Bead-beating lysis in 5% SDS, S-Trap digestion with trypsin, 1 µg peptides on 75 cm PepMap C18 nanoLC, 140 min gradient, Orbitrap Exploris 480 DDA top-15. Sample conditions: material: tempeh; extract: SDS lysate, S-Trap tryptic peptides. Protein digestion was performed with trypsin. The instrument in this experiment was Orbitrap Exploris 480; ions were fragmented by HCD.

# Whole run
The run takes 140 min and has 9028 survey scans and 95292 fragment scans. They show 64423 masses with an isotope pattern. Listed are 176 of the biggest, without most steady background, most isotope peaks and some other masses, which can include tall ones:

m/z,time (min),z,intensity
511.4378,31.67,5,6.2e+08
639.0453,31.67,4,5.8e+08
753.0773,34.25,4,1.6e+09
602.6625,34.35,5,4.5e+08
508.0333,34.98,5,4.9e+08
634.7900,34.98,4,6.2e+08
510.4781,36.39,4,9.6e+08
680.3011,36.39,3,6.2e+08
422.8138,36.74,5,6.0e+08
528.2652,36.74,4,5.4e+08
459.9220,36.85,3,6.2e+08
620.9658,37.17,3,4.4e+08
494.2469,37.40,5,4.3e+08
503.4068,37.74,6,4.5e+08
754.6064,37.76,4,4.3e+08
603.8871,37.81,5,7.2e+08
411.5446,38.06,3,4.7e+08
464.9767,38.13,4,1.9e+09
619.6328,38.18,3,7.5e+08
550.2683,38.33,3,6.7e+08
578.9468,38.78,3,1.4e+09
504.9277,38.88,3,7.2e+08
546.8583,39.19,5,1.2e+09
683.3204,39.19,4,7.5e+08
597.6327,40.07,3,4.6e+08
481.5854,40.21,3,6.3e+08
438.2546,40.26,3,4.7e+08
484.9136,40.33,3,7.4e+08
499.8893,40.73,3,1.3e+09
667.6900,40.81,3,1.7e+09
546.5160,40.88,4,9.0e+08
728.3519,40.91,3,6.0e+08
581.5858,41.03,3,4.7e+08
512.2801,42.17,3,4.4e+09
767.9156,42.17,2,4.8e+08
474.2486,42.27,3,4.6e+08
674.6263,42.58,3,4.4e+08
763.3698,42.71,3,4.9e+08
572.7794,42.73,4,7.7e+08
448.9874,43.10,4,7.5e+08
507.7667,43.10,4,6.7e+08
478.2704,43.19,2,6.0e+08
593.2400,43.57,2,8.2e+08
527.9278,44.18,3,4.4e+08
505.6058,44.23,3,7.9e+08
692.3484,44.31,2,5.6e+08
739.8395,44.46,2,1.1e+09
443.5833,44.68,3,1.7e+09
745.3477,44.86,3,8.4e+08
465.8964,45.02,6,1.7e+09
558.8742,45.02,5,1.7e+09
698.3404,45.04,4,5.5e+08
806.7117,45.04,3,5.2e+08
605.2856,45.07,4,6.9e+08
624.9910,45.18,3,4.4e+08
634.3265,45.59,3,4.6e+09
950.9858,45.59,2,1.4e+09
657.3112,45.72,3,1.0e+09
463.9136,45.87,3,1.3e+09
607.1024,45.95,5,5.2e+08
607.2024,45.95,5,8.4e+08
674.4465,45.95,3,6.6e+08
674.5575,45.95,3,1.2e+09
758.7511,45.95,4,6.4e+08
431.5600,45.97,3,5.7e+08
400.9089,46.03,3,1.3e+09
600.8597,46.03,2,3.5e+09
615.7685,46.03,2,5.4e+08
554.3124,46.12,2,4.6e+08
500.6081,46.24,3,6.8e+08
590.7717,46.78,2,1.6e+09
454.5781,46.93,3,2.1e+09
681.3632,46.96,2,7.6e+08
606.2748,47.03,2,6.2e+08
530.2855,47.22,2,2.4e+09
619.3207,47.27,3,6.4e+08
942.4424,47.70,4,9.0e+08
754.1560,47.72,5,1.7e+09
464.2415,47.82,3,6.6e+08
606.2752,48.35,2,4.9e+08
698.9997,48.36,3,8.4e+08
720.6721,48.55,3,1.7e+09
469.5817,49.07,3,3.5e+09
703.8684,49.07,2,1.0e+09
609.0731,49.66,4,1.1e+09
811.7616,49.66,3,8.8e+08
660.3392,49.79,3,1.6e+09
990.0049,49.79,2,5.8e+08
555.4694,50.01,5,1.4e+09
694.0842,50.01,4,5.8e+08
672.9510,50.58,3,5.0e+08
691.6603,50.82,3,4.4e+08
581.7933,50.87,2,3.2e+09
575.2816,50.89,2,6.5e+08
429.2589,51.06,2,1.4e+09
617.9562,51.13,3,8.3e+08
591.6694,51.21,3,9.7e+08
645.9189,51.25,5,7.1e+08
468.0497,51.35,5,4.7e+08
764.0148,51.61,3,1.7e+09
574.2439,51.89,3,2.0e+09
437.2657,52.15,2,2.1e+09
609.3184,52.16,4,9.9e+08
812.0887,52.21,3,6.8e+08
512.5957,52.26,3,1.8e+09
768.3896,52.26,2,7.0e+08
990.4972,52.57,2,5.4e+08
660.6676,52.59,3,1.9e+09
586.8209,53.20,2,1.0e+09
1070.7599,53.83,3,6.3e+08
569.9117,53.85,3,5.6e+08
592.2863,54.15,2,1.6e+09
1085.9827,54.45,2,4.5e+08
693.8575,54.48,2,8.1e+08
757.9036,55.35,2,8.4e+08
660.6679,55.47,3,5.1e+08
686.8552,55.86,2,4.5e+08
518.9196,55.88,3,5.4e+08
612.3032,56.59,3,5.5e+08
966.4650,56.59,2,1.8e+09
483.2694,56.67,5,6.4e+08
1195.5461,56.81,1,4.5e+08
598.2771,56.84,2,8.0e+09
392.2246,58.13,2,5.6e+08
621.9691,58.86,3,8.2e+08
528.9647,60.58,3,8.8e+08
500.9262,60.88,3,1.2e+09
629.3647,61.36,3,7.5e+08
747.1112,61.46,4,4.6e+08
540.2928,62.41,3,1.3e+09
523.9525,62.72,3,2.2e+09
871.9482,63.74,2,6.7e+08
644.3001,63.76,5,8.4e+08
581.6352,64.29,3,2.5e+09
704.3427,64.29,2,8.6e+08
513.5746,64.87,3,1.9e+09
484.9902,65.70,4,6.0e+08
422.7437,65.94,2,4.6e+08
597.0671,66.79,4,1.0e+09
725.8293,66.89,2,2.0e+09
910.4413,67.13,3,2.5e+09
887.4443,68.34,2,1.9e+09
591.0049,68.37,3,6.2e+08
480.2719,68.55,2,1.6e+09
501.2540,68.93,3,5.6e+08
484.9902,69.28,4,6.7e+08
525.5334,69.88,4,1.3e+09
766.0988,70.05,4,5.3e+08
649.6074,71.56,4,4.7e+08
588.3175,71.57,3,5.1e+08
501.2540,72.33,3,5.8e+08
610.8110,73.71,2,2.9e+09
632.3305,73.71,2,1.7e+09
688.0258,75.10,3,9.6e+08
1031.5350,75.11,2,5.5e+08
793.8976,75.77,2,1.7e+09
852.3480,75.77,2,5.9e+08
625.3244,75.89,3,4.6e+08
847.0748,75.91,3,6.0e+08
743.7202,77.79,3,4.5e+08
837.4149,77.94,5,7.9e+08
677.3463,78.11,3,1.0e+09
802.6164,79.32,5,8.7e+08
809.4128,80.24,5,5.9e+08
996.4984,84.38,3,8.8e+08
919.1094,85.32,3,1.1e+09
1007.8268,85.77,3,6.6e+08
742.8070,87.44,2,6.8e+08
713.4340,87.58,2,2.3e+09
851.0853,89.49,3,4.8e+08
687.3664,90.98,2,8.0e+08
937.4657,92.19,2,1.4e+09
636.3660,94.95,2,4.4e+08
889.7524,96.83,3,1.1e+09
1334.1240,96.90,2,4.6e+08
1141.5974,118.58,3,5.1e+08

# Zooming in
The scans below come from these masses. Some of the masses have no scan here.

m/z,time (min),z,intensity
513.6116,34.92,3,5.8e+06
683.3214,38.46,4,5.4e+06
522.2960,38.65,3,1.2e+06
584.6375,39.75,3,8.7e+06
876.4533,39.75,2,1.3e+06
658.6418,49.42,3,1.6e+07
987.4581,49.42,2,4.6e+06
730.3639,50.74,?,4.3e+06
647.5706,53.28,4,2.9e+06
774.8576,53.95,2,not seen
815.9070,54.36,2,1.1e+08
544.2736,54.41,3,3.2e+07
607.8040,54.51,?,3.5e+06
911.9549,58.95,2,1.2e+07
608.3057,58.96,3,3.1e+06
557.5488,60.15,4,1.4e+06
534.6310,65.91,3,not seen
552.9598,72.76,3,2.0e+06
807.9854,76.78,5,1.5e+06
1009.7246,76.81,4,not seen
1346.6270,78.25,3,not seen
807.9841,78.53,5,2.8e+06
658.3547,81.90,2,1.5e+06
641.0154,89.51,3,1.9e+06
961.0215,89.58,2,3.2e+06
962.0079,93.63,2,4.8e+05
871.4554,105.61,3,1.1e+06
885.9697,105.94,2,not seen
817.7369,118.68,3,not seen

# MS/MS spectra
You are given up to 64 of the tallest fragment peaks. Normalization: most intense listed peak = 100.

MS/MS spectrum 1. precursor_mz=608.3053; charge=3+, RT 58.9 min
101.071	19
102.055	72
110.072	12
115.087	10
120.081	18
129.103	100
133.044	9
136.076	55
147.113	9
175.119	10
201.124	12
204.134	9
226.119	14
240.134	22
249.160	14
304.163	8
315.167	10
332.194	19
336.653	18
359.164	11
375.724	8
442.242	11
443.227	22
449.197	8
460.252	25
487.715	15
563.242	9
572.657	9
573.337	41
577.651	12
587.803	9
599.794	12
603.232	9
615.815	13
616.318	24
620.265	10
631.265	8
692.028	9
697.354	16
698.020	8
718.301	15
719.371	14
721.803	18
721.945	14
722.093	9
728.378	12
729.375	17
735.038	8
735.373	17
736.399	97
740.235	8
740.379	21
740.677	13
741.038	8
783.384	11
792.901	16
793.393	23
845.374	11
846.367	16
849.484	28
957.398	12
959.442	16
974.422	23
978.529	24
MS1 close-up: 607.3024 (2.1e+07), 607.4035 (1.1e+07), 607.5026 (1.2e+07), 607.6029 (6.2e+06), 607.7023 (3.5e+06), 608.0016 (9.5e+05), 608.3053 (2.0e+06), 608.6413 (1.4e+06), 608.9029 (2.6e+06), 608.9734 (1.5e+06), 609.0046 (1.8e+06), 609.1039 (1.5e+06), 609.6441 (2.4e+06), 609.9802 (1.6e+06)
Ion assignments: immonium Q at 101.071; immonium E at 102.055; y1-H2O at 129.103; immonium Y at 136.076; y1 at 147.113; y2 at 204.134; y3-NH3 at 315.167; y3 at 332.194; y4-H2O at 442.242; y4-NH3 at 443.227; y4 at 460.252; b5 at 563.242; y5 at 573.337; b6 at 620.265; y6-NH3 at 719.371; y13-H2O²⁺ at 729.375; y6 at 736.399; b8 at 845.374; y7 at 849.484; b9-NH3 at 957.398; b9 at 974.422; y8 at 978.529
Call: PSYTNGPQEIYIQQGK
Assignment confidence: 99%

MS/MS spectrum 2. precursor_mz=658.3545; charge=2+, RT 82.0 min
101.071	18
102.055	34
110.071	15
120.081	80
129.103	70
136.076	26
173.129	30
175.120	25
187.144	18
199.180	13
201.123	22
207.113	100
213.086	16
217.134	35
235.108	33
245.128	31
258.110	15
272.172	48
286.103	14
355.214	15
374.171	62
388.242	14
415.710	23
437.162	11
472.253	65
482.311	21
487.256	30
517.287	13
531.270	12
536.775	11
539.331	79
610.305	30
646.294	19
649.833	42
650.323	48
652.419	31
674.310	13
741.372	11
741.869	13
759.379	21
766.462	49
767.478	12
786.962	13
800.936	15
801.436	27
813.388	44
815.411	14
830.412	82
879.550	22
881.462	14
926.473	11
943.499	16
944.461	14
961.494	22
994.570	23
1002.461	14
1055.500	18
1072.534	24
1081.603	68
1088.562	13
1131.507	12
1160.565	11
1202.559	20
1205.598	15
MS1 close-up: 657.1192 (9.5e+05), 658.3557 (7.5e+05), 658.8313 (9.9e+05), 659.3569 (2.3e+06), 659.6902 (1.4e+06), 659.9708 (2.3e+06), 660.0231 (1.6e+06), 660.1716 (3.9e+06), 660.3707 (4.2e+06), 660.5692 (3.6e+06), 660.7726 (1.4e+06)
Ion assignments: immonium F at 120.081; y1 at 175.120; a2 at 207.113; b2 at 235.108; y2 at 272.172; b4 at 437.162; y4 at 482.311; y5 at 539.331; b6-H2O at 646.294; precursor-NH3²⁺ at 649.833; y6 at 652.419; b7-H2O at 759.379; y7 at 766.462; y8 at 879.550; y9 at 994.570; y10 at 1081.603
Call: SFSDLNLGPIPR
Assignment confidence: 99%

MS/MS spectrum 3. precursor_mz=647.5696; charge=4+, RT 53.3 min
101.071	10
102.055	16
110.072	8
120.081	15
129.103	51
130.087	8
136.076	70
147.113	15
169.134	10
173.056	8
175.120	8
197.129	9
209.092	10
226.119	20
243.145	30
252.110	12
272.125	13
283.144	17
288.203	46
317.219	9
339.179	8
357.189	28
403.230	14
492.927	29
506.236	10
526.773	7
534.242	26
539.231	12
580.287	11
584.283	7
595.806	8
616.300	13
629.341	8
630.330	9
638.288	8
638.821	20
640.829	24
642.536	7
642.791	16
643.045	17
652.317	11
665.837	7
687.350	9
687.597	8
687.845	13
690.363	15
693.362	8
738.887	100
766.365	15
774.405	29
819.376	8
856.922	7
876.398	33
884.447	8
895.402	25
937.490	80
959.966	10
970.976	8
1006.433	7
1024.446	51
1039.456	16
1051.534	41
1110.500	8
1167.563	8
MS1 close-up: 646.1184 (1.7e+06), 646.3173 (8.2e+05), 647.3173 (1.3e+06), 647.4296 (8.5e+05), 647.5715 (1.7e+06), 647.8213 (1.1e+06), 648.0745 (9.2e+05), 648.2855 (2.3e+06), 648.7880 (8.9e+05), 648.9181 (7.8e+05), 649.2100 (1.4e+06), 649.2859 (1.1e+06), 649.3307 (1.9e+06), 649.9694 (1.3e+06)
Ion assignments: immonium Q at 101.071; immonium H at 110.072; y1-H2O at 129.103; y1-NH3 at 130.087; immonium Y at 136.076; y1 at 147.113; b2 at 252.110; y3 at 317.219; y13³⁺ at 492.927; y9²⁺ at 526.773; b5 at 534.242; y10²⁺ at 584.283; y11²⁺ at 640.829; y12²⁺ at 690.363; y13²⁺ at 738.887; y14²⁺ at 774.405; b8 at 819.376; b9 at 876.398; y16²⁺ at 884.447; b10 at 1039.456; b11 at 1110.500; y10 at 1167.563
Call: NHPGQIGN[+0.9840]GYAPVLDC[+57.0215]HTSHIAVK as its M+1 isotope
Assignment confidence: 90%

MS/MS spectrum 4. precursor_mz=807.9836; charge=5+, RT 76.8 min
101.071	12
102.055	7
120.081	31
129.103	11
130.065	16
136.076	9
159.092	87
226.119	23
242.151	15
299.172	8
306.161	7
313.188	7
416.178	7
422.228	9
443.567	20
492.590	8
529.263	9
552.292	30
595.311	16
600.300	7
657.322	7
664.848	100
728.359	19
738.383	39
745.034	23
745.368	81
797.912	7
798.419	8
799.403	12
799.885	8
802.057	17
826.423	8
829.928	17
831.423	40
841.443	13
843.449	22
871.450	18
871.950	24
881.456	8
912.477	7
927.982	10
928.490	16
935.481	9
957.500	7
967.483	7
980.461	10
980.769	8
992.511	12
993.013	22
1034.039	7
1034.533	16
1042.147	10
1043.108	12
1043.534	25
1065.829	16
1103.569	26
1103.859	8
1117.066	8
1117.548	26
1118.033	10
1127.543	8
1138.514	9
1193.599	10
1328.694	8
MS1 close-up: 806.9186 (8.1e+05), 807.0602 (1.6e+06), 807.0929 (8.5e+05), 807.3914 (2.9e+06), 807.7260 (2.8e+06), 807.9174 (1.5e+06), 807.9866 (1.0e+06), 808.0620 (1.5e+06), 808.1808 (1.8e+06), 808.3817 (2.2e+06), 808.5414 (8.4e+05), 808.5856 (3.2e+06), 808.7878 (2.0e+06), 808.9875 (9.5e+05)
Ion assignments: a2 at 101.071; immonium F at 120.081; immonium Y at 136.076; immonium W at 159.092; internal PQ at 226.119; b3 at 242.151; b4 at 313.188; internal ADTQ at 416.178; y11³⁺ at 443.567; y12³⁺ at 492.590; b6 at 529.263; y9²⁺ at 552.292; y4 at 595.311; b7 at 657.322; y11²⁺ at 664.848; b8 at 728.359; y12²⁺ at 738.383; y13²⁺ at 831.423; b9 at 841.443; y14-H2O²⁺ at 871.950; b10 at 912.477; y7 at 935.481; y28³⁺ at 1042.147; y29³⁺ at 1065.829; y9 at 1103.569; y11 at 1328.694
Call: GAIADTQAIADAC[+57.0215]SSGHVAGYSGDVWFPQPAPKDHPWR
Assignment confidence: 90%

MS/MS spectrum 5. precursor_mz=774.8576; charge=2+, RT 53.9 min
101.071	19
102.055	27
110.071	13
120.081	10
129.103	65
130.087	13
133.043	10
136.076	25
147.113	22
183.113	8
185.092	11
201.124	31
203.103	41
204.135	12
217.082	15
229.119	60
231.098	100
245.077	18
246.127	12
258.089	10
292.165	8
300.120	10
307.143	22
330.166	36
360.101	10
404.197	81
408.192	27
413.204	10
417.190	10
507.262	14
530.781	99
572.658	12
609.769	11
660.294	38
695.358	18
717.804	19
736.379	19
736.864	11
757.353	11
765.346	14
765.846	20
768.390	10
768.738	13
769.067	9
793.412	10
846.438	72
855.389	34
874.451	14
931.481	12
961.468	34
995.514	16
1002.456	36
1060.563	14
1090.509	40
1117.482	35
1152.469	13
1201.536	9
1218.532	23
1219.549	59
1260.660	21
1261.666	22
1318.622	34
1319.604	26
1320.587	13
Ion assignments: immonium E at 102.055; y1-H2O at 129.103; y1-NH3 at 130.087; immonium C(cam) at 133.043; y1 at 147.113; a2 at 203.103; b2 at 231.098; y2 at 307.143; b3 at 330.166; y3 at 408.192; y4 at 507.262; y7 at 846.438; y8 at 961.468; y9 at 1090.509; y10-H2O at 1201.536; y10 at 1219.549; y11 at 1318.622
Call: TEVEEDPELVTC[+57.0215]K
Assignment confidence: 99%

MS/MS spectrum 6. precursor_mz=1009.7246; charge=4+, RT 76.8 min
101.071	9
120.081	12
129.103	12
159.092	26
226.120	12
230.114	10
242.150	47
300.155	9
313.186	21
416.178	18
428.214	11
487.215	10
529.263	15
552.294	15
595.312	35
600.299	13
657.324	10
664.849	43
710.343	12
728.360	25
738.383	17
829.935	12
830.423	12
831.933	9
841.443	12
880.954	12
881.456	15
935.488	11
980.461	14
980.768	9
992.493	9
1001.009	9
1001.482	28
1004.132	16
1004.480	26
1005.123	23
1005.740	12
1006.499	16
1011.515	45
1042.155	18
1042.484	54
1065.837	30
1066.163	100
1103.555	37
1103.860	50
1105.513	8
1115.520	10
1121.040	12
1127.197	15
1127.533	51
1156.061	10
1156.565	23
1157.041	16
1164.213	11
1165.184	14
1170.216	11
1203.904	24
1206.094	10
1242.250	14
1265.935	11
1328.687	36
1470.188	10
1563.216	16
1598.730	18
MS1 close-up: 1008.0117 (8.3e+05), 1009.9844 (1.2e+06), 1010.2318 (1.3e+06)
The same neutral mass as scan 4, in a different charge state and at about the same time. Recurring here: scan 4's y4, y7, y9²⁺, y11, y11²⁺, y12²⁺, y28³⁺ and y29³⁺.
Ion assignments: a2 at 101.071; immonium F at 120.081; immonium W at 159.092; b3 at 242.150; internal IAD at 300.155; b4 at 313.186; internal ADTQ at 416.178; b5 at 428.214; b6 at 529.263; y9²⁺ at 552.294; y4 at 595.312; b7 at 657.324; y11²⁺ at 664.849; y5 at 710.343; b8 at 728.360; y12²⁺ at 738.383; b9 at 841.443; y14²⁺ at 880.954; y14²⁺ isotope at 881.456; y7 at 935.488; y17-H2O²⁺ at 1001.482; y28³⁺ at 1042.155; y28³⁺ isotope at 1042.484; y29³⁺ at 1065.837; y29³⁺ isotope at 1066.163; y31³⁺ at 1127.197; y31³⁺ isotope at 1127.533; y20²⁺ at 1156.061; y20²⁺ isotope at 1156.565; y11 at 1328.687
Call: GAIADTQAIADAC[+57.0215]SSGHVAGYSGDVWFPQPAPKDHPWR
Assignment confidence: 90%

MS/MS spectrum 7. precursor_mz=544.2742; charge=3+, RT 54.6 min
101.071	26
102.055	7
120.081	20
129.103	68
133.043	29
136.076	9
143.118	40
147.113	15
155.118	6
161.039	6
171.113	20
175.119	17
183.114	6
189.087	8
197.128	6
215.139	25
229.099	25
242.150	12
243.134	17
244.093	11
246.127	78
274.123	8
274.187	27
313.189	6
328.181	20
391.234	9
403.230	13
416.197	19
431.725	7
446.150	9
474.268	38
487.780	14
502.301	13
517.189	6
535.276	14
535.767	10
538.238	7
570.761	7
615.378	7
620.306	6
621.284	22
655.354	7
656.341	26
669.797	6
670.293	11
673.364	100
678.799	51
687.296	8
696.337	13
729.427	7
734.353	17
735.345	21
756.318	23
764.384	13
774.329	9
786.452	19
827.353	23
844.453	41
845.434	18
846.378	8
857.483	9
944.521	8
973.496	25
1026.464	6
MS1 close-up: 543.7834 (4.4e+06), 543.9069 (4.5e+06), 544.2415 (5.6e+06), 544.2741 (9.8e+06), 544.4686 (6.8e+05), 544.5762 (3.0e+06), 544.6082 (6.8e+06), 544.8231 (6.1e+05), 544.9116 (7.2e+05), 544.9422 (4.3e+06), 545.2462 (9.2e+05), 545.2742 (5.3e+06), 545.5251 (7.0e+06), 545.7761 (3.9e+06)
Ion assignments: immonium Q at 101.071; immonium E at 102.055; a2 at 143.118; b2 at 171.113; y1 at 175.119; y2 at 274.187; internal AIQ at 313.189; y6-H2O²⁺ at 328.181; y3 at 403.230; internal DQSD at 446.150; y4 at 474.268; y6-H2O at 655.354; y6-NH3 at 656.341; y6 at 673.364; b7 at 687.296; b8-H2O at 756.318; b8 at 774.329; y7 at 786.452; b9-H2O at 827.353; y8 at 857.483; y9 at 944.521
Call: AVDQSDASAIQAAEVR
Assignment confidence: 99%

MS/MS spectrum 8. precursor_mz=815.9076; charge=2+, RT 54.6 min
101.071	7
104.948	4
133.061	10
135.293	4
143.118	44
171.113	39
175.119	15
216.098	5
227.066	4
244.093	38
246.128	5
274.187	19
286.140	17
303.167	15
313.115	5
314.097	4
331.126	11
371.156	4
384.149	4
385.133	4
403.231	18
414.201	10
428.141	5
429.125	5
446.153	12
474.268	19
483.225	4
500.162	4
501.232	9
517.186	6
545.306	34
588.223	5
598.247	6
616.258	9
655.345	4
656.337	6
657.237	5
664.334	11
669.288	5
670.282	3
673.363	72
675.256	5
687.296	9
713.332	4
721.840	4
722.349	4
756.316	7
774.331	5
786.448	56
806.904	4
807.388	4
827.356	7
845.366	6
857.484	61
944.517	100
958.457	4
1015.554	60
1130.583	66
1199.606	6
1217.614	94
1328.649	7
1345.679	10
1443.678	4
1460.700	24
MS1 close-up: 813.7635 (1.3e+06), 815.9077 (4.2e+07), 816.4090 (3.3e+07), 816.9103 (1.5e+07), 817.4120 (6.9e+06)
The same neutral mass as scan 7, at another charge and at about the same time. Shared peaks include that scan's y1, y2, y3, y4, y6, y7, y8 and y9.
Ion assignments: immonium Q at 101.071; a2 at 143.118; b2 at 171.113; y1 at 175.119; internal QS at 216.098; internal DQ at 244.093; y2 at 274.187; b3 at 286.140; internal DQS-H2O at 313.115; internal DQS at 331.126; y3 at 403.231; b4 at 414.201; internal DQSD at 446.153; y4 at 474.268; b5-H2O at 483.225; b5 at 501.232; y5 at 545.306; b6-H2O at 598.247; b6 at 616.258; y6-NH3 at 656.337; y13-H2O²⁺ at 664.334; b7-H2O at 669.288; y6 at 673.363; b7 at 687.296; b8-H2O at 756.316; b8 at 774.331; y7 at 786.448; precursor-H2O²⁺ at 806.904; precursor-NH3²⁺ at 807.388; b9-H2O at 827.356; b9 at 845.366; y8 at 857.484; y9 at 944.517; b10 at 958.457; y10 at 1015.554; y11 at 1130.583; y12-H2O at 1199.606; y12 at 1217.614; y13-NH3 at 1328.649; y13 at 1345.679; y14-NH3 at 1443.678; y14 at 1460.700
Call: AVDQSDASAIQAAEVR
Assignment confidence: 99%

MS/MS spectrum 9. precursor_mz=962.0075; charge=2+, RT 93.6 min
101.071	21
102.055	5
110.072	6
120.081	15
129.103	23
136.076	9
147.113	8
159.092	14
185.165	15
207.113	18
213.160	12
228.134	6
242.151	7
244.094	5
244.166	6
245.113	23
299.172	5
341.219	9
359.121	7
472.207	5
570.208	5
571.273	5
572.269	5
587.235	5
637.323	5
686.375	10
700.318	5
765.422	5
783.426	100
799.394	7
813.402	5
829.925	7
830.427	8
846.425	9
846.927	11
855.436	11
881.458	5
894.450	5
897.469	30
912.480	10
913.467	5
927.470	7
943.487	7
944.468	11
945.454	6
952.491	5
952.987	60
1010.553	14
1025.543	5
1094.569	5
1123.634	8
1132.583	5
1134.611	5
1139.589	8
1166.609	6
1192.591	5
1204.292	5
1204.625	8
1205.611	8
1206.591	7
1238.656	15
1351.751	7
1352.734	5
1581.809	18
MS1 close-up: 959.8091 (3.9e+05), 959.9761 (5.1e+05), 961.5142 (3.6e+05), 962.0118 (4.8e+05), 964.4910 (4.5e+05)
Ion assignments: immonium Q at 101.071; immonium E at 102.055; y1-H2O at 129.103; y1 at 147.113; a2 at 185.165; b2 at 213.160; internal LN at 228.134; internal LQ at 242.151; internal QN[+0.9840] at 244.094; b3 at 341.219; internal QN[+0.9840]D at 359.121; internal LQN[+0.9840]D at 472.207; b5 at 571.273; internal PPAELE at 637.323; y6 at 686.375; y7-H2O at 765.422; y7 at 783.426; b7 at 799.394; y15-H2O²⁺ at 846.425; y15-NH3²⁺ at 846.927; y15²⁺ at 855.436; b8-H2O at 894.450; y8 at 897.469; precursor-NH3²⁺ at 952.987; y9 at 1010.553; b9 at 1025.543; y10 at 1123.634; b10 at 1139.589; y11 at 1238.656; y12 at 1351.751; y14 at 1581.809
Call: VLQN[+0.9840]DIDLLNPPAELEK as its M+1 isotope
Assignment confidence: 90%

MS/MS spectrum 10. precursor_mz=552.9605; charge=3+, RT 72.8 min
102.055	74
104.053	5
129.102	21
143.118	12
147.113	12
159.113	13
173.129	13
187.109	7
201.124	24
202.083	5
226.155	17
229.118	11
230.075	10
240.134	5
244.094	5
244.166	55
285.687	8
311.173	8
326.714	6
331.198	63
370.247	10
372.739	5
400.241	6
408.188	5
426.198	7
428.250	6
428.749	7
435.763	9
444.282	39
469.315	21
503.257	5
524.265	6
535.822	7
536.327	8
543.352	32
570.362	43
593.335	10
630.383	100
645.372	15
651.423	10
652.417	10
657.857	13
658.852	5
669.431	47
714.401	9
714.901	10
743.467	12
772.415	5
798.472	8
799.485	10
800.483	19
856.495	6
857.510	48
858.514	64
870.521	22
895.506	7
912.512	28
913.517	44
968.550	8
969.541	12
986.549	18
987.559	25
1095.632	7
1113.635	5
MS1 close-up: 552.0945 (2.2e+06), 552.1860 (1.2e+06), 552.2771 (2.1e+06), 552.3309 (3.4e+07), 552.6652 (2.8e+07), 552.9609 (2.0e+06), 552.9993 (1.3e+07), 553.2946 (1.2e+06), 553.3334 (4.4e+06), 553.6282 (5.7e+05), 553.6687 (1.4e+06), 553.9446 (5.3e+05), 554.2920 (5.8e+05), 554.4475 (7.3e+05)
Ion assignments: immonium E at 102.055; a2 at 202.083; b2 at 230.075; y7²⁺ at 435.763; y9²⁺ at 535.822; y9²⁺ isotope at 536.327; y10²⁺ at 593.335; y5 at 645.372; y11²⁺ at 657.857; y12²⁺ at 714.401; y12²⁺ isotope at 714.901; y7 at 870.521
Call: NDLEN[+0.9840]SLPKPYLPR
Assignment confidence: 80%

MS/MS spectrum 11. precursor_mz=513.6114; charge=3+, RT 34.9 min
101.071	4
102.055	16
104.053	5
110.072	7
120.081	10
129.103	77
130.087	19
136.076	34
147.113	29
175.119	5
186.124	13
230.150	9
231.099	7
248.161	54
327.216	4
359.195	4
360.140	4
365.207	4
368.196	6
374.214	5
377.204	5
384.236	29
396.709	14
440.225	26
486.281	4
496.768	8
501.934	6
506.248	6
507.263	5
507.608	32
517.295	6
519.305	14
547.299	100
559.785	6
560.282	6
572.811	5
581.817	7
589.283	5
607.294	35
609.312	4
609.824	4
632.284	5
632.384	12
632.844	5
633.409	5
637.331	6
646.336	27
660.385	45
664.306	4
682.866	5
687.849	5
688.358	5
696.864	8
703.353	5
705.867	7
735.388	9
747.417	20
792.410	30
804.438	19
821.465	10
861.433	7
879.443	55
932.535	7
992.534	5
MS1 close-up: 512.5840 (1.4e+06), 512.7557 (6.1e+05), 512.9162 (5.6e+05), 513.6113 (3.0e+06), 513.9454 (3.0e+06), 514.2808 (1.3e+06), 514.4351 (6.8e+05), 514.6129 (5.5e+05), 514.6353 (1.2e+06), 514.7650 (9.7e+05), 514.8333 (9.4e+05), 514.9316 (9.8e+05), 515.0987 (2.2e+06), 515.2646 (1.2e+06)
Ion assignments: immonium E at 102.055; y1-H2O at 129.103; y1-NH3 at 130.087; immonium Y at 136.076; y1 at 147.113; internal GK at 186.124; y2-H2O at 230.150; internal TE at 231.099; y2 at 248.161; b3 at 327.216; y3-H2O at 359.195; internal TEE at 360.140; b7-H2O²⁺ at 365.207; y6²⁺ at 368.196; b7²⁺ at 374.214; y3 at 377.204; b4 at 384.236; y7²⁺ at 396.709; y8²⁺ at 440.225; y9²⁺ at 496.768; y4 at 506.248; precursor-H2O³⁺ at 507.608; b10²⁺ at 517.295; a5 at 519.305; b5 at 547.299; b11-H2O²⁺ at 572.811; b11²⁺ at 581.817; y5-H2O at 589.283; y5 at 607.294; b12-H2O²⁺ at 637.331; b12²⁺ at 646.336; b6 at 660.385; b13-H2O²⁺ at 687.849; b13²⁺ at 696.864; y6 at 735.388; b7 at 747.417; y7 at 792.410; b8 at 804.438; y8-H2O at 861.433; y8 at 879.443; b9 at 932.535; y9 at 992.534
Call: RAVGYLSGKTEETK
Assignment confidence: 99%

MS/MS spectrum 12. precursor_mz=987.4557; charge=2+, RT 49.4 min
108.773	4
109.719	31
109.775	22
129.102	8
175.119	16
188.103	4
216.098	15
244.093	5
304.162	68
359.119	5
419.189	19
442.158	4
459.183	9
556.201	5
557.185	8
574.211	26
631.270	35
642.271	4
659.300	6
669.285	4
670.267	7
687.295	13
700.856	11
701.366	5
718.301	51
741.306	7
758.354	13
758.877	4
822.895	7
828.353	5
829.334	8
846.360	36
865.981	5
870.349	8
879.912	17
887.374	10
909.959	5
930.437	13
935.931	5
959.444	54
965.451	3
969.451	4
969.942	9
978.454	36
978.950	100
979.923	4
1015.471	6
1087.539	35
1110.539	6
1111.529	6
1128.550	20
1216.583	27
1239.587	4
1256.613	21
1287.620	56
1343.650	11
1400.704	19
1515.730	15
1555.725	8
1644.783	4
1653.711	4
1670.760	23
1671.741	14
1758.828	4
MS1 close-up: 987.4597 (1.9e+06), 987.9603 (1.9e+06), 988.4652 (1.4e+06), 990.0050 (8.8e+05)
Ion assignments: y1 at 175.119; a2 at 188.103; b2 at 216.098; internal NE at 244.093; y2 at 304.162; internal NED at 359.119; y3 at 419.189; b4-NH3 at 442.158; b4 at 459.183; b5-H2O at 556.201; b5-NH3 at 557.185; b5 at 574.211; y5 at 631.270; a6 at 659.300; b6-H2O at 669.285; b6-NH3 at 670.267; b6 at 687.295; y12²⁺ at 700.856; y6 at 718.301; b7-NH3 at 741.306; y14²⁺ at 822.895; y7-H2O at 828.353; y7-NH3 at 829.334; y7 at 846.360; b8-NH3 at 870.349; y15²⁺ at 879.912; b8 at 887.374; y16²⁺ at 930.437; y8 at 959.444; precursor-H2O²⁺ at 978.454; precursor-NH3²⁺ at 978.950; b9 at 1015.471; y9 at 1087.539; b10-H2O at 1110.539; b10-NH3 at 1111.529; b10 at 1128.550; y10 at 1216.583; b11-NH3 at 1239.587; b11 at 1256.613; y11 at 1287.620; b12 at 1343.650; y12 at 1400.704; y13 at 1515.730; b14 at 1555.725; y14 at 1644.783; b15 at 1670.760; y15 at 1758.828
Call: NTNEDIAEKLQSPDDER
Assignment confidence: 99%

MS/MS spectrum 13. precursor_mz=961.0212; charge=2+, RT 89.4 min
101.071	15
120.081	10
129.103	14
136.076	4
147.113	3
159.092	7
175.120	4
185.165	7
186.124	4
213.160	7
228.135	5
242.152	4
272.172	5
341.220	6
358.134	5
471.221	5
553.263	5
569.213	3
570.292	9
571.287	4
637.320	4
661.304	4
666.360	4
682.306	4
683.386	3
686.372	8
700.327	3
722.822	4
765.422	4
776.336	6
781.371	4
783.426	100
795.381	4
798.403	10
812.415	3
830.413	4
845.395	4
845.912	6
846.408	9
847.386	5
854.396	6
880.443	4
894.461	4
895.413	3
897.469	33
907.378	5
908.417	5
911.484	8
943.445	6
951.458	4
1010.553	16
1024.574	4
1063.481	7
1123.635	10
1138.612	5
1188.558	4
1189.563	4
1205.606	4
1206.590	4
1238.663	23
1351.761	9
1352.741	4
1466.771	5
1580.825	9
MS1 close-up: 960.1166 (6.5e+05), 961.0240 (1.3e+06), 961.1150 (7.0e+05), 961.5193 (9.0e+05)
Ion assignments: immonium Q at 101.071; y1-H2O at 129.103; y1 at 147.113; a2 at 185.165; b2 at 213.160; internal LN at 228.135; internal LQ at 242.152; b3 at 341.220; internal QND at 358.134; internal LQND at 471.221; b5-NH3 at 553.263; b5 at 570.292; internal PPAELE at 637.320; y6 at 686.372; y7-H2O at 765.422; b7-NH3 at 781.371; y7 at 783.426; b7 at 798.403; y8-NH3 at 880.443; b8-NH3 at 894.461; y8 at 897.469; b8 at 911.484; y9 at 1010.553; b9 at 1024.574; y10 at 1123.635; b10 at 1138.612; y11 at 1238.663; y12 at 1351.761; y13 at 1466.771; y14 at 1580.825
Call: VLQNDIDLLNPPAELEK
Assignment confidence: 99%

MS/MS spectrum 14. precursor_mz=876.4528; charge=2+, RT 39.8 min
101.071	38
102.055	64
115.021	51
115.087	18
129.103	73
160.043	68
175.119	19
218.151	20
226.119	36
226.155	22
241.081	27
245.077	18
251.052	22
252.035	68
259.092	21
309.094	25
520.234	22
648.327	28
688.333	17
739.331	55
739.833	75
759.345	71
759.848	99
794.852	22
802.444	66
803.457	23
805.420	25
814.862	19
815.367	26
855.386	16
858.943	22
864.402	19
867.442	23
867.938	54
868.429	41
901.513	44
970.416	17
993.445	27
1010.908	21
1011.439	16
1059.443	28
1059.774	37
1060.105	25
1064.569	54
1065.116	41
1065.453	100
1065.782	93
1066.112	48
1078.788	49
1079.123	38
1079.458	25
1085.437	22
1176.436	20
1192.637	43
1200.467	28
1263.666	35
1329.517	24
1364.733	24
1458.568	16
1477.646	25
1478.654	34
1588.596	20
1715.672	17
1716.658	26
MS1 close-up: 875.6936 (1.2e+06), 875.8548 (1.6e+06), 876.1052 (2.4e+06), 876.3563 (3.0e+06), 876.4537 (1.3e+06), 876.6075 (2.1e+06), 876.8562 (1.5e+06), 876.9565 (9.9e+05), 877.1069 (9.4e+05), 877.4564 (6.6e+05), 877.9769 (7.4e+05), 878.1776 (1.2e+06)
Ion assignments: immonium Q at 101.071; immonium E at 102.055; a2 at 115.087; y1-H2O at 129.103; y2 at 218.151; b8 at 688.333; y8 at 802.444; y16²⁺ at 805.420; precursor-H2O²⁺ at 867.442; precursor-NH3²⁺ at 867.938; y9 at 901.513; y10 at 1064.569; y11 at 1192.637; y12 at 1263.666; y13 at 1364.733
Call: AAGSTTAQYVGEKAAQAK
Assignment confidence: 90%

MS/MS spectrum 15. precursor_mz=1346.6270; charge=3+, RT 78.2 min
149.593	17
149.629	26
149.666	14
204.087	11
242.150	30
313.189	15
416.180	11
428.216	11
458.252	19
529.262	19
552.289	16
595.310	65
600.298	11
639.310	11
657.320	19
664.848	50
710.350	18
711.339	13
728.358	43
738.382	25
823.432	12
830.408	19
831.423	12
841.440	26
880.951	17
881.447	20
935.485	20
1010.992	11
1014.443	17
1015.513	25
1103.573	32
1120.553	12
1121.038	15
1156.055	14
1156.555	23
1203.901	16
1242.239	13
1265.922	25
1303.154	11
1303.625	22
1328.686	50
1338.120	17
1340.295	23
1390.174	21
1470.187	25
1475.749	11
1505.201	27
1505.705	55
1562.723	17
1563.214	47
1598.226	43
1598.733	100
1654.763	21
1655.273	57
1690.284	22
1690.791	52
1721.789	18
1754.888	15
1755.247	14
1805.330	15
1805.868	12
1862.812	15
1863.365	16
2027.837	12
Ion assignments: b3 at 242.150; b4 at 313.189; internal ADTQ at 416.180; b5 at 428.216; y3 at 458.252; b6 at 529.262; y9²⁺ at 552.289; y4 at 595.310; b7-H2O at 639.310; b7 at 657.320; y11²⁺ at 664.848; b8-NH3 at 711.339; b8 at 728.358; y12²⁺ at 738.382; b9-H2O at 823.432; y13²⁺ at 831.423; b9 at 841.440; y14²⁺ at 880.951; y14²⁺ isotope at 881.447; y7 at 935.485; y9 at 1103.573; y19²⁺ at 1120.553; y20²⁺ at 1156.055; y20²⁺ isotope at 1156.555; y11 at 1328.686; precursor-NH3³⁺ at 1340.295; y12 at 1475.749; y27²⁺ at 1505.201; y27²⁺ isotope at 1505.705; y28²⁺ at 1562.723; y28²⁺ isotope at 1563.214; y29²⁺ at 1598.226; y29²⁺ isotope at 1598.733; y30²⁺ at 1654.763; b33-NH3²⁺ at 1655.273; y31²⁺ at 1690.284; y31²⁺ isotope at 1690.791
Call: GAIADTQAIADAC[+57.0215]SSGHVAGYSGDVWFPQPAPKDHPWR as its M+2 isotope
Assignment confidence: 90%

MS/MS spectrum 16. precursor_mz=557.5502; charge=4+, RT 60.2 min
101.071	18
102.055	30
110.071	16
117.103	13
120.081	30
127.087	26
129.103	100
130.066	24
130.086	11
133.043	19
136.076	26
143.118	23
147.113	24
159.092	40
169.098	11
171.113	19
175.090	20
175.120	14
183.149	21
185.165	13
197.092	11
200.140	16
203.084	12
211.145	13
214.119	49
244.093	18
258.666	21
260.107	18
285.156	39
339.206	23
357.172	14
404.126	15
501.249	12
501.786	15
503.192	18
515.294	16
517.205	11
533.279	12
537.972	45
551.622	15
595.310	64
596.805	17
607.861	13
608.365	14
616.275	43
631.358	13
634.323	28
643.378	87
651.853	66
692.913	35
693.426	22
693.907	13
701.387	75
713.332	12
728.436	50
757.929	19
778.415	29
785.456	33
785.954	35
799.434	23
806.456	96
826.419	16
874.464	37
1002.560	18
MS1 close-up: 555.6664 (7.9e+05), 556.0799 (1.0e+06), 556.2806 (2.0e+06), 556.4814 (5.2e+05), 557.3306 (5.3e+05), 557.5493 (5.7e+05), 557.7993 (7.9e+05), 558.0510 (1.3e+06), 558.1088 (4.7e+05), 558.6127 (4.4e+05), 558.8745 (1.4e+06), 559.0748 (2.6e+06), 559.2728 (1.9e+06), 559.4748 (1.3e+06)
Ion assignments: immonium E at 102.055; immonium C(cam) at 133.043; y1 at 175.120; y4²⁺ at 258.666; b2 at 260.107; internal C[+57.0215]EN at 404.126; b4 at 503.192; y9²⁺ at 515.294; internal C[+57.0215]ENI at 517.205; y14³⁺ at 537.972; y10²⁺ at 595.310; b5 at 616.275; y5 at 631.358; y11²⁺ at 651.853; y12²⁺ at 701.387; b6 at 713.332; y13²⁺ at 757.929; y14²⁺ at 806.456; b7 at 826.419
Call: VC[+57.0215]ENIPIVLC[+57.0215]GNKVDVKNR
Assignment confidence: 99%

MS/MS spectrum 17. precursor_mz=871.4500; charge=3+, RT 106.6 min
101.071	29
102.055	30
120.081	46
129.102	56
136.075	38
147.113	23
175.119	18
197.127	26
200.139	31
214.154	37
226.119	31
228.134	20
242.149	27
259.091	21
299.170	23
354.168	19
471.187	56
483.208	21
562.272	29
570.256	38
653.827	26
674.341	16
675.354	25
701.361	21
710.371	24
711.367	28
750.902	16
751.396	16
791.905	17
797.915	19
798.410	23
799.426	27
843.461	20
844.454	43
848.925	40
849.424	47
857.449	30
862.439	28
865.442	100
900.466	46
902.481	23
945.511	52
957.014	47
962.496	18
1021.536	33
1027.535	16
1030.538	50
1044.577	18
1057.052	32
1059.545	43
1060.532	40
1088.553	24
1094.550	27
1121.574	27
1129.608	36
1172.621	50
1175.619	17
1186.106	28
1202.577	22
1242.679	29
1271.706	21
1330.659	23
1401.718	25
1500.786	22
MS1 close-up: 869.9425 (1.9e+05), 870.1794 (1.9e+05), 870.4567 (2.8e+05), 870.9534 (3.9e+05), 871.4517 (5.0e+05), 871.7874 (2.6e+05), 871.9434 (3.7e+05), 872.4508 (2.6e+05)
Ion assignments: a1 at 101.071; immonium E at 102.055; y1-H2O at 129.102; y1 at 147.113; y2-H2O at 200.139; a2 at 214.154; b2 at 242.149; b3-NH3 at 354.168; b4-NH3 at 483.208; y14²⁺ at 701.361; y15²⁺ at 750.902; precursor-H2O³⁺ at 865.442; y18²⁺ at 900.466; y19²⁺ at 957.014; y20²⁺ at 1021.536; y21²⁺ at 1057.052; y11 at 1088.553; y22²⁺ at 1121.574; y23²⁺ at 1186.106; y14 at 1401.718; y15 at 1500.786
Call: QLEEAEIDAIVAEIEAEKAAAEAAK
Assignment confidence: 90%

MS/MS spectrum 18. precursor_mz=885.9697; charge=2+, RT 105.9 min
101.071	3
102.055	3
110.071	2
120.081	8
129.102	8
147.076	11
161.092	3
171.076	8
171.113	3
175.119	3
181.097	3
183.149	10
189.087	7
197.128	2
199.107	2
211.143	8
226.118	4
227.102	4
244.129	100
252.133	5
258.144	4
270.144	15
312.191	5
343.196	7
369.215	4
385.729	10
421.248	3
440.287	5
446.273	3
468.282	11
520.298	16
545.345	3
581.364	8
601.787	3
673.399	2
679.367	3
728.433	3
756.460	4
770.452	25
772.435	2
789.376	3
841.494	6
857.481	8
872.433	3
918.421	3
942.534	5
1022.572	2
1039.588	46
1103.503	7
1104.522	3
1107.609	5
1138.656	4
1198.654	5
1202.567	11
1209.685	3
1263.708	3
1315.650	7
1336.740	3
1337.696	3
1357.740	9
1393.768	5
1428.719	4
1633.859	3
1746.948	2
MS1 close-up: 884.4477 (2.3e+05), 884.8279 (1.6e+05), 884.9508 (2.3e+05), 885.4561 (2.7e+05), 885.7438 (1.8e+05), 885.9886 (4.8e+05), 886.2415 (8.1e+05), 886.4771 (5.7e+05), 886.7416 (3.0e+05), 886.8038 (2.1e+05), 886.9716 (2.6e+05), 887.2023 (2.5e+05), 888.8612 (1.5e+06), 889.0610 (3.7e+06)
Ion assignments: immonium Q at 101.071; immonium E at 102.055; immonium F at 120.081; y1 at 147.076; y2-H2O at 226.118; y2-NH3 at 227.102; y2 at 244.129; y3 at 343.196; b7 at 789.376; b8 at 918.421; b10 at 1103.503; b11 at 1202.567; b12 at 1315.650
Call: VFDGELQEGQVLIVPQ
Assignment confidence: 99%

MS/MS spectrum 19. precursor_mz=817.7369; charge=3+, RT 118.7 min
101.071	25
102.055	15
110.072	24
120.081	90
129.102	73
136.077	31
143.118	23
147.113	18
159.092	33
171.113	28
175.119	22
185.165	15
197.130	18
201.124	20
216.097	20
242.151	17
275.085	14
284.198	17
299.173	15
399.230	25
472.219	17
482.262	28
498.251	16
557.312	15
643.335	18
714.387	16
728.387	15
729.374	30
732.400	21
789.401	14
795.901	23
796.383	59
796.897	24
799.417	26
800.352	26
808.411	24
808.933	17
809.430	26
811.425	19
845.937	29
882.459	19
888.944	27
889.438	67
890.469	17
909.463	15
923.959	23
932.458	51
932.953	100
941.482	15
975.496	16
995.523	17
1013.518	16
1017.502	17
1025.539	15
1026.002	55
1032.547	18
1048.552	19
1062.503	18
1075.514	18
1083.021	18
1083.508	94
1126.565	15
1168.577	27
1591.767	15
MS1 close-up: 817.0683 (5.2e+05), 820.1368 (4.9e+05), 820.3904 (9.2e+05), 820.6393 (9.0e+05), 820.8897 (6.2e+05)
Ion assignments: immonium E at 102.055; immonium H at 110.072; immonium F at 120.081; y1-H2O at 129.102; a2 at 143.118; y1 at 147.113; immonium W at 159.092; b2 at 171.113; b3 at 284.198; b4 at 399.230; internal GIDW at 472.219; y4 at 482.262; y14²⁺ at 795.901; y7 at 809.430; y16²⁺ at 888.944; y16²⁺ isotope at 889.438; y17²⁺ at 932.458; y17²⁺ isotope at 932.953; y19²⁺ at 1083.021
Call: LGIDWSSVGSELEHEVLDSFTK as its M+3 isotope
Assignment confidence: 90%

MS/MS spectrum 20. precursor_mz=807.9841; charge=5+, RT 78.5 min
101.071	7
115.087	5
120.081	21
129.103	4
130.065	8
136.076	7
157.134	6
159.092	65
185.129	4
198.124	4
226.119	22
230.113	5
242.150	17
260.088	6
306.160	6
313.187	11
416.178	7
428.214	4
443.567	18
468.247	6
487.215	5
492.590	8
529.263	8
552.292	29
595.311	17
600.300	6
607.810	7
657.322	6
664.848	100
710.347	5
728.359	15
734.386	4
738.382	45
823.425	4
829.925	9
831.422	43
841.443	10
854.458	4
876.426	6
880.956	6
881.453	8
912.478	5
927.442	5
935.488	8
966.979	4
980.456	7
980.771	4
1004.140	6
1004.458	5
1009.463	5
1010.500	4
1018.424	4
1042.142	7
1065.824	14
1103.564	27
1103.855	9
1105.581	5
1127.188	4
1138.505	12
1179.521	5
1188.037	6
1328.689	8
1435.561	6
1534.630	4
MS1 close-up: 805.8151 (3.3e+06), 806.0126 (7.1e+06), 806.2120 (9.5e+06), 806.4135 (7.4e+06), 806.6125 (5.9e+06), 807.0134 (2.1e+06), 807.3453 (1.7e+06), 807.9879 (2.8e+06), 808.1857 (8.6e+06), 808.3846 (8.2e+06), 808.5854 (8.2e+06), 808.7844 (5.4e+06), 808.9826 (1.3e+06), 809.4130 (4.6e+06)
The same precursor as scan 4, but 2 min later. Recurring here: scan 4's y11, y11²⁺, y11³⁺, y12²⁺, y12³⁺, y13²⁺, y28³⁺ and y29³⁺.
Ion assignments: a2 at 101.071; immonium F at 120.081; immonium Y at 136.076; internal AI-CO at 157.134; immonium W at 159.092; internal AI at 185.129; internal PQ-CO at 198.124; internal PQ at 226.119; internal TQ at 230.113; b3 at 242.150; internal SGD at 260.088; b4 at 313.187; internal ADTQ at 416.178; b5 at 428.214; y11³⁺ at 443.567; y7²⁺ at 468.247; y12³⁺ at 492.590; b6 at 529.263; y9²⁺ at 552.292; y4 at 595.311; y10-NH3²⁺ at 607.810; b7 at 657.322; y11²⁺ at 664.848; b8 at 728.359; y12²⁺ at 738.382; b9-H2O at 823.425; y13²⁺ at 831.422; b9 at 841.443; y14²⁺ at 880.956; y14²⁺ isotope at 881.453; b10 at 912.478; y7 at 935.488; y16²⁺ at 966.979; y17²⁺ at 1010.500; y28³⁺ at 1042.142; y29³⁺ at 1065.824; y31³⁺ at 1127.188; b24²⁺ at 1138.505; b25-NH3²⁺ at 1179.521; b25²⁺ at 1188.037; y11 at 1328.689
Call: GAIADTQAIADAC[+57.0215]SSGHVAGYSGDVWFPQPAPKDHPWR
Assignment confidence: 99%

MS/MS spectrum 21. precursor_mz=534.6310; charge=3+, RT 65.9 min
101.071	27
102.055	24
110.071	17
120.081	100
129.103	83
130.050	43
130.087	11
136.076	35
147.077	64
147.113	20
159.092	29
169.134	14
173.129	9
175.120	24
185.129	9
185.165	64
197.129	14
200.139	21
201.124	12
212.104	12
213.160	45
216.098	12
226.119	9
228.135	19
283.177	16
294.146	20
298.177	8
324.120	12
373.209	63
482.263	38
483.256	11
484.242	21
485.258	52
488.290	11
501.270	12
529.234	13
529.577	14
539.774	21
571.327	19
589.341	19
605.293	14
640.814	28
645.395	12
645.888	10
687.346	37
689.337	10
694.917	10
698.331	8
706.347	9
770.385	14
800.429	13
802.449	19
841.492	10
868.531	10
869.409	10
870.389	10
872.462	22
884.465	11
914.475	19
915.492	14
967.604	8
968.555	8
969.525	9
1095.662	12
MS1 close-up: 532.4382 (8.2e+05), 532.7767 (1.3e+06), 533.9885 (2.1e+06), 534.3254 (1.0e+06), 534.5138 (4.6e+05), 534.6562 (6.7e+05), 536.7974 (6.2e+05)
Ion assignments: immonium Q at 101.071; immonium E at 102.055; y1-H2O at 129.103; y1-NH3 at 130.087; immonium Y at 136.076; y1 at 147.113; immonium W at 159.092; internal PVT at 298.177; y3 at 373.209; y4-H2O at 483.256; y4-NH3 at 484.242; b4 at 488.290; y4 at 501.270; b5-H2O at 571.327; b5 at 589.341; y5 at 687.346; y6 at 800.429; b7 at 802.449; y7 at 914.475
Call: KYPVTVNLWQPEK
Assignment confidence: 99%

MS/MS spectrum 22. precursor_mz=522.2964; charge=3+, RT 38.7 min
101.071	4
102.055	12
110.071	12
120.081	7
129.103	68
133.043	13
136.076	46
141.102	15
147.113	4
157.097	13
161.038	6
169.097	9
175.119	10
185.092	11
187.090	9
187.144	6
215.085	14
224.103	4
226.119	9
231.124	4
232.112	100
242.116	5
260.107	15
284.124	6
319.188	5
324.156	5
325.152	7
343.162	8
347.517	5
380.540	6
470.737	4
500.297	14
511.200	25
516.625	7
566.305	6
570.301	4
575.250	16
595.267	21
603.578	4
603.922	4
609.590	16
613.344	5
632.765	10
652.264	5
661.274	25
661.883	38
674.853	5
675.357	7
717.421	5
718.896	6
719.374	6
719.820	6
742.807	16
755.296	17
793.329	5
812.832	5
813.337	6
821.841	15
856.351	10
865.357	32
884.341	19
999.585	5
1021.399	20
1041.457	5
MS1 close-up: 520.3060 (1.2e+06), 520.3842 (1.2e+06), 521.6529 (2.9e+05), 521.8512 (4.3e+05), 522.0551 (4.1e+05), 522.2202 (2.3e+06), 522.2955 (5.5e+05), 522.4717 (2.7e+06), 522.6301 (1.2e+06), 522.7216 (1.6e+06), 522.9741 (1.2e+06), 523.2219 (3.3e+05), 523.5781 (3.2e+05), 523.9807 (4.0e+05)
Ion assignments: immonium Q at 101.071; immonium E at 102.055; y1-H2O at 129.103; y1 at 147.113; b2-NH3 at 226.119; y9²⁺ at 500.297; precursor-NH3³⁺ at 516.625; y11²⁺ at 613.344; y6 at 717.421; y13²⁺ at 718.896; y9 at 999.585
Call: KNPPEPGKEILQSK
Assignment confidence: 90%

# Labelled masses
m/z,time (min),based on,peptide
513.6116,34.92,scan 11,RAVGYLSGKTEETK
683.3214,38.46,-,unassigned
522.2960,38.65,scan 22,KNPPEPGKEILQSK
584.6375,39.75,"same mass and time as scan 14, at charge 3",AAGSTTAQYVGEKAAQAK
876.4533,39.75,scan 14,AAGSTTAQYVGEKAAQAK
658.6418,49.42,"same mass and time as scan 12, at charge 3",NTNEDIAEKLQSPDDER
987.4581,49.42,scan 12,NTNEDIAEKLQSPDDER
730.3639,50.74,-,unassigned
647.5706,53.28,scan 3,NHPGQIGN[+0.9840]GYAPVLDC[+57.0215]HTSHIAVK as its M+1 isotope
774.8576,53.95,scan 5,TEVEEDPELVTC[+57.0215]K
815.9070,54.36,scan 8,AVDQSDASAIQAAEVR
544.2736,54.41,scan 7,AVDQSDASAIQAAEVR
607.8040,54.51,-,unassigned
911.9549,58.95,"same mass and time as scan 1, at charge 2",PSYTNGPQEIYIQQGK
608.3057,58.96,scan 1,PSYTNGPQEIYIQQGK
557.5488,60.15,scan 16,VC[+57.0215]ENIPIVLC[+57.0215]GNKVDVKNR
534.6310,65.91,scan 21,KYPVTVNLWQPEK
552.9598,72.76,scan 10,NDLEN[+0.9840]SLPKPYLPR (uncertain)
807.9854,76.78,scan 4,GAIADTQAIADAC[+57.0215]SSGHVAGYSGDVWFPQPAPKDHPWR
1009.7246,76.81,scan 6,GAIADTQAIADAC[+57.0215]SSGHVAGYSGDVWFPQPAPKDHPWR
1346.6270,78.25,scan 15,GAIADTQAIADAC[+57.0215]SSGHVAGYSGDVWFPQPAPKDHPWR as its M+2 isotope
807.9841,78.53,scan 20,GAIADTQAIADAC[+57.0215]SSGHVAGYSGDVWFPQPAPKDHPWR
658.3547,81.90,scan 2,SFSDLNLGPIPR
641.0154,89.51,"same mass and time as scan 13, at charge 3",VLQNDIDLLNPPAELEK
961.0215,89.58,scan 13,VLQNDIDLLNPPAELEK
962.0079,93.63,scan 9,VLQN[+0.9840]DIDLLNPPAELEK as its M+1 isotope
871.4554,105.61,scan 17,QLEEAEIDAIVAEIEAEKAAAEAAK
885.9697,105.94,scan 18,VFDGELQEGQVLIVPQ
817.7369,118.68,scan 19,LGIDWSSVGSELEHEVLDSFTK as its M+3 isotope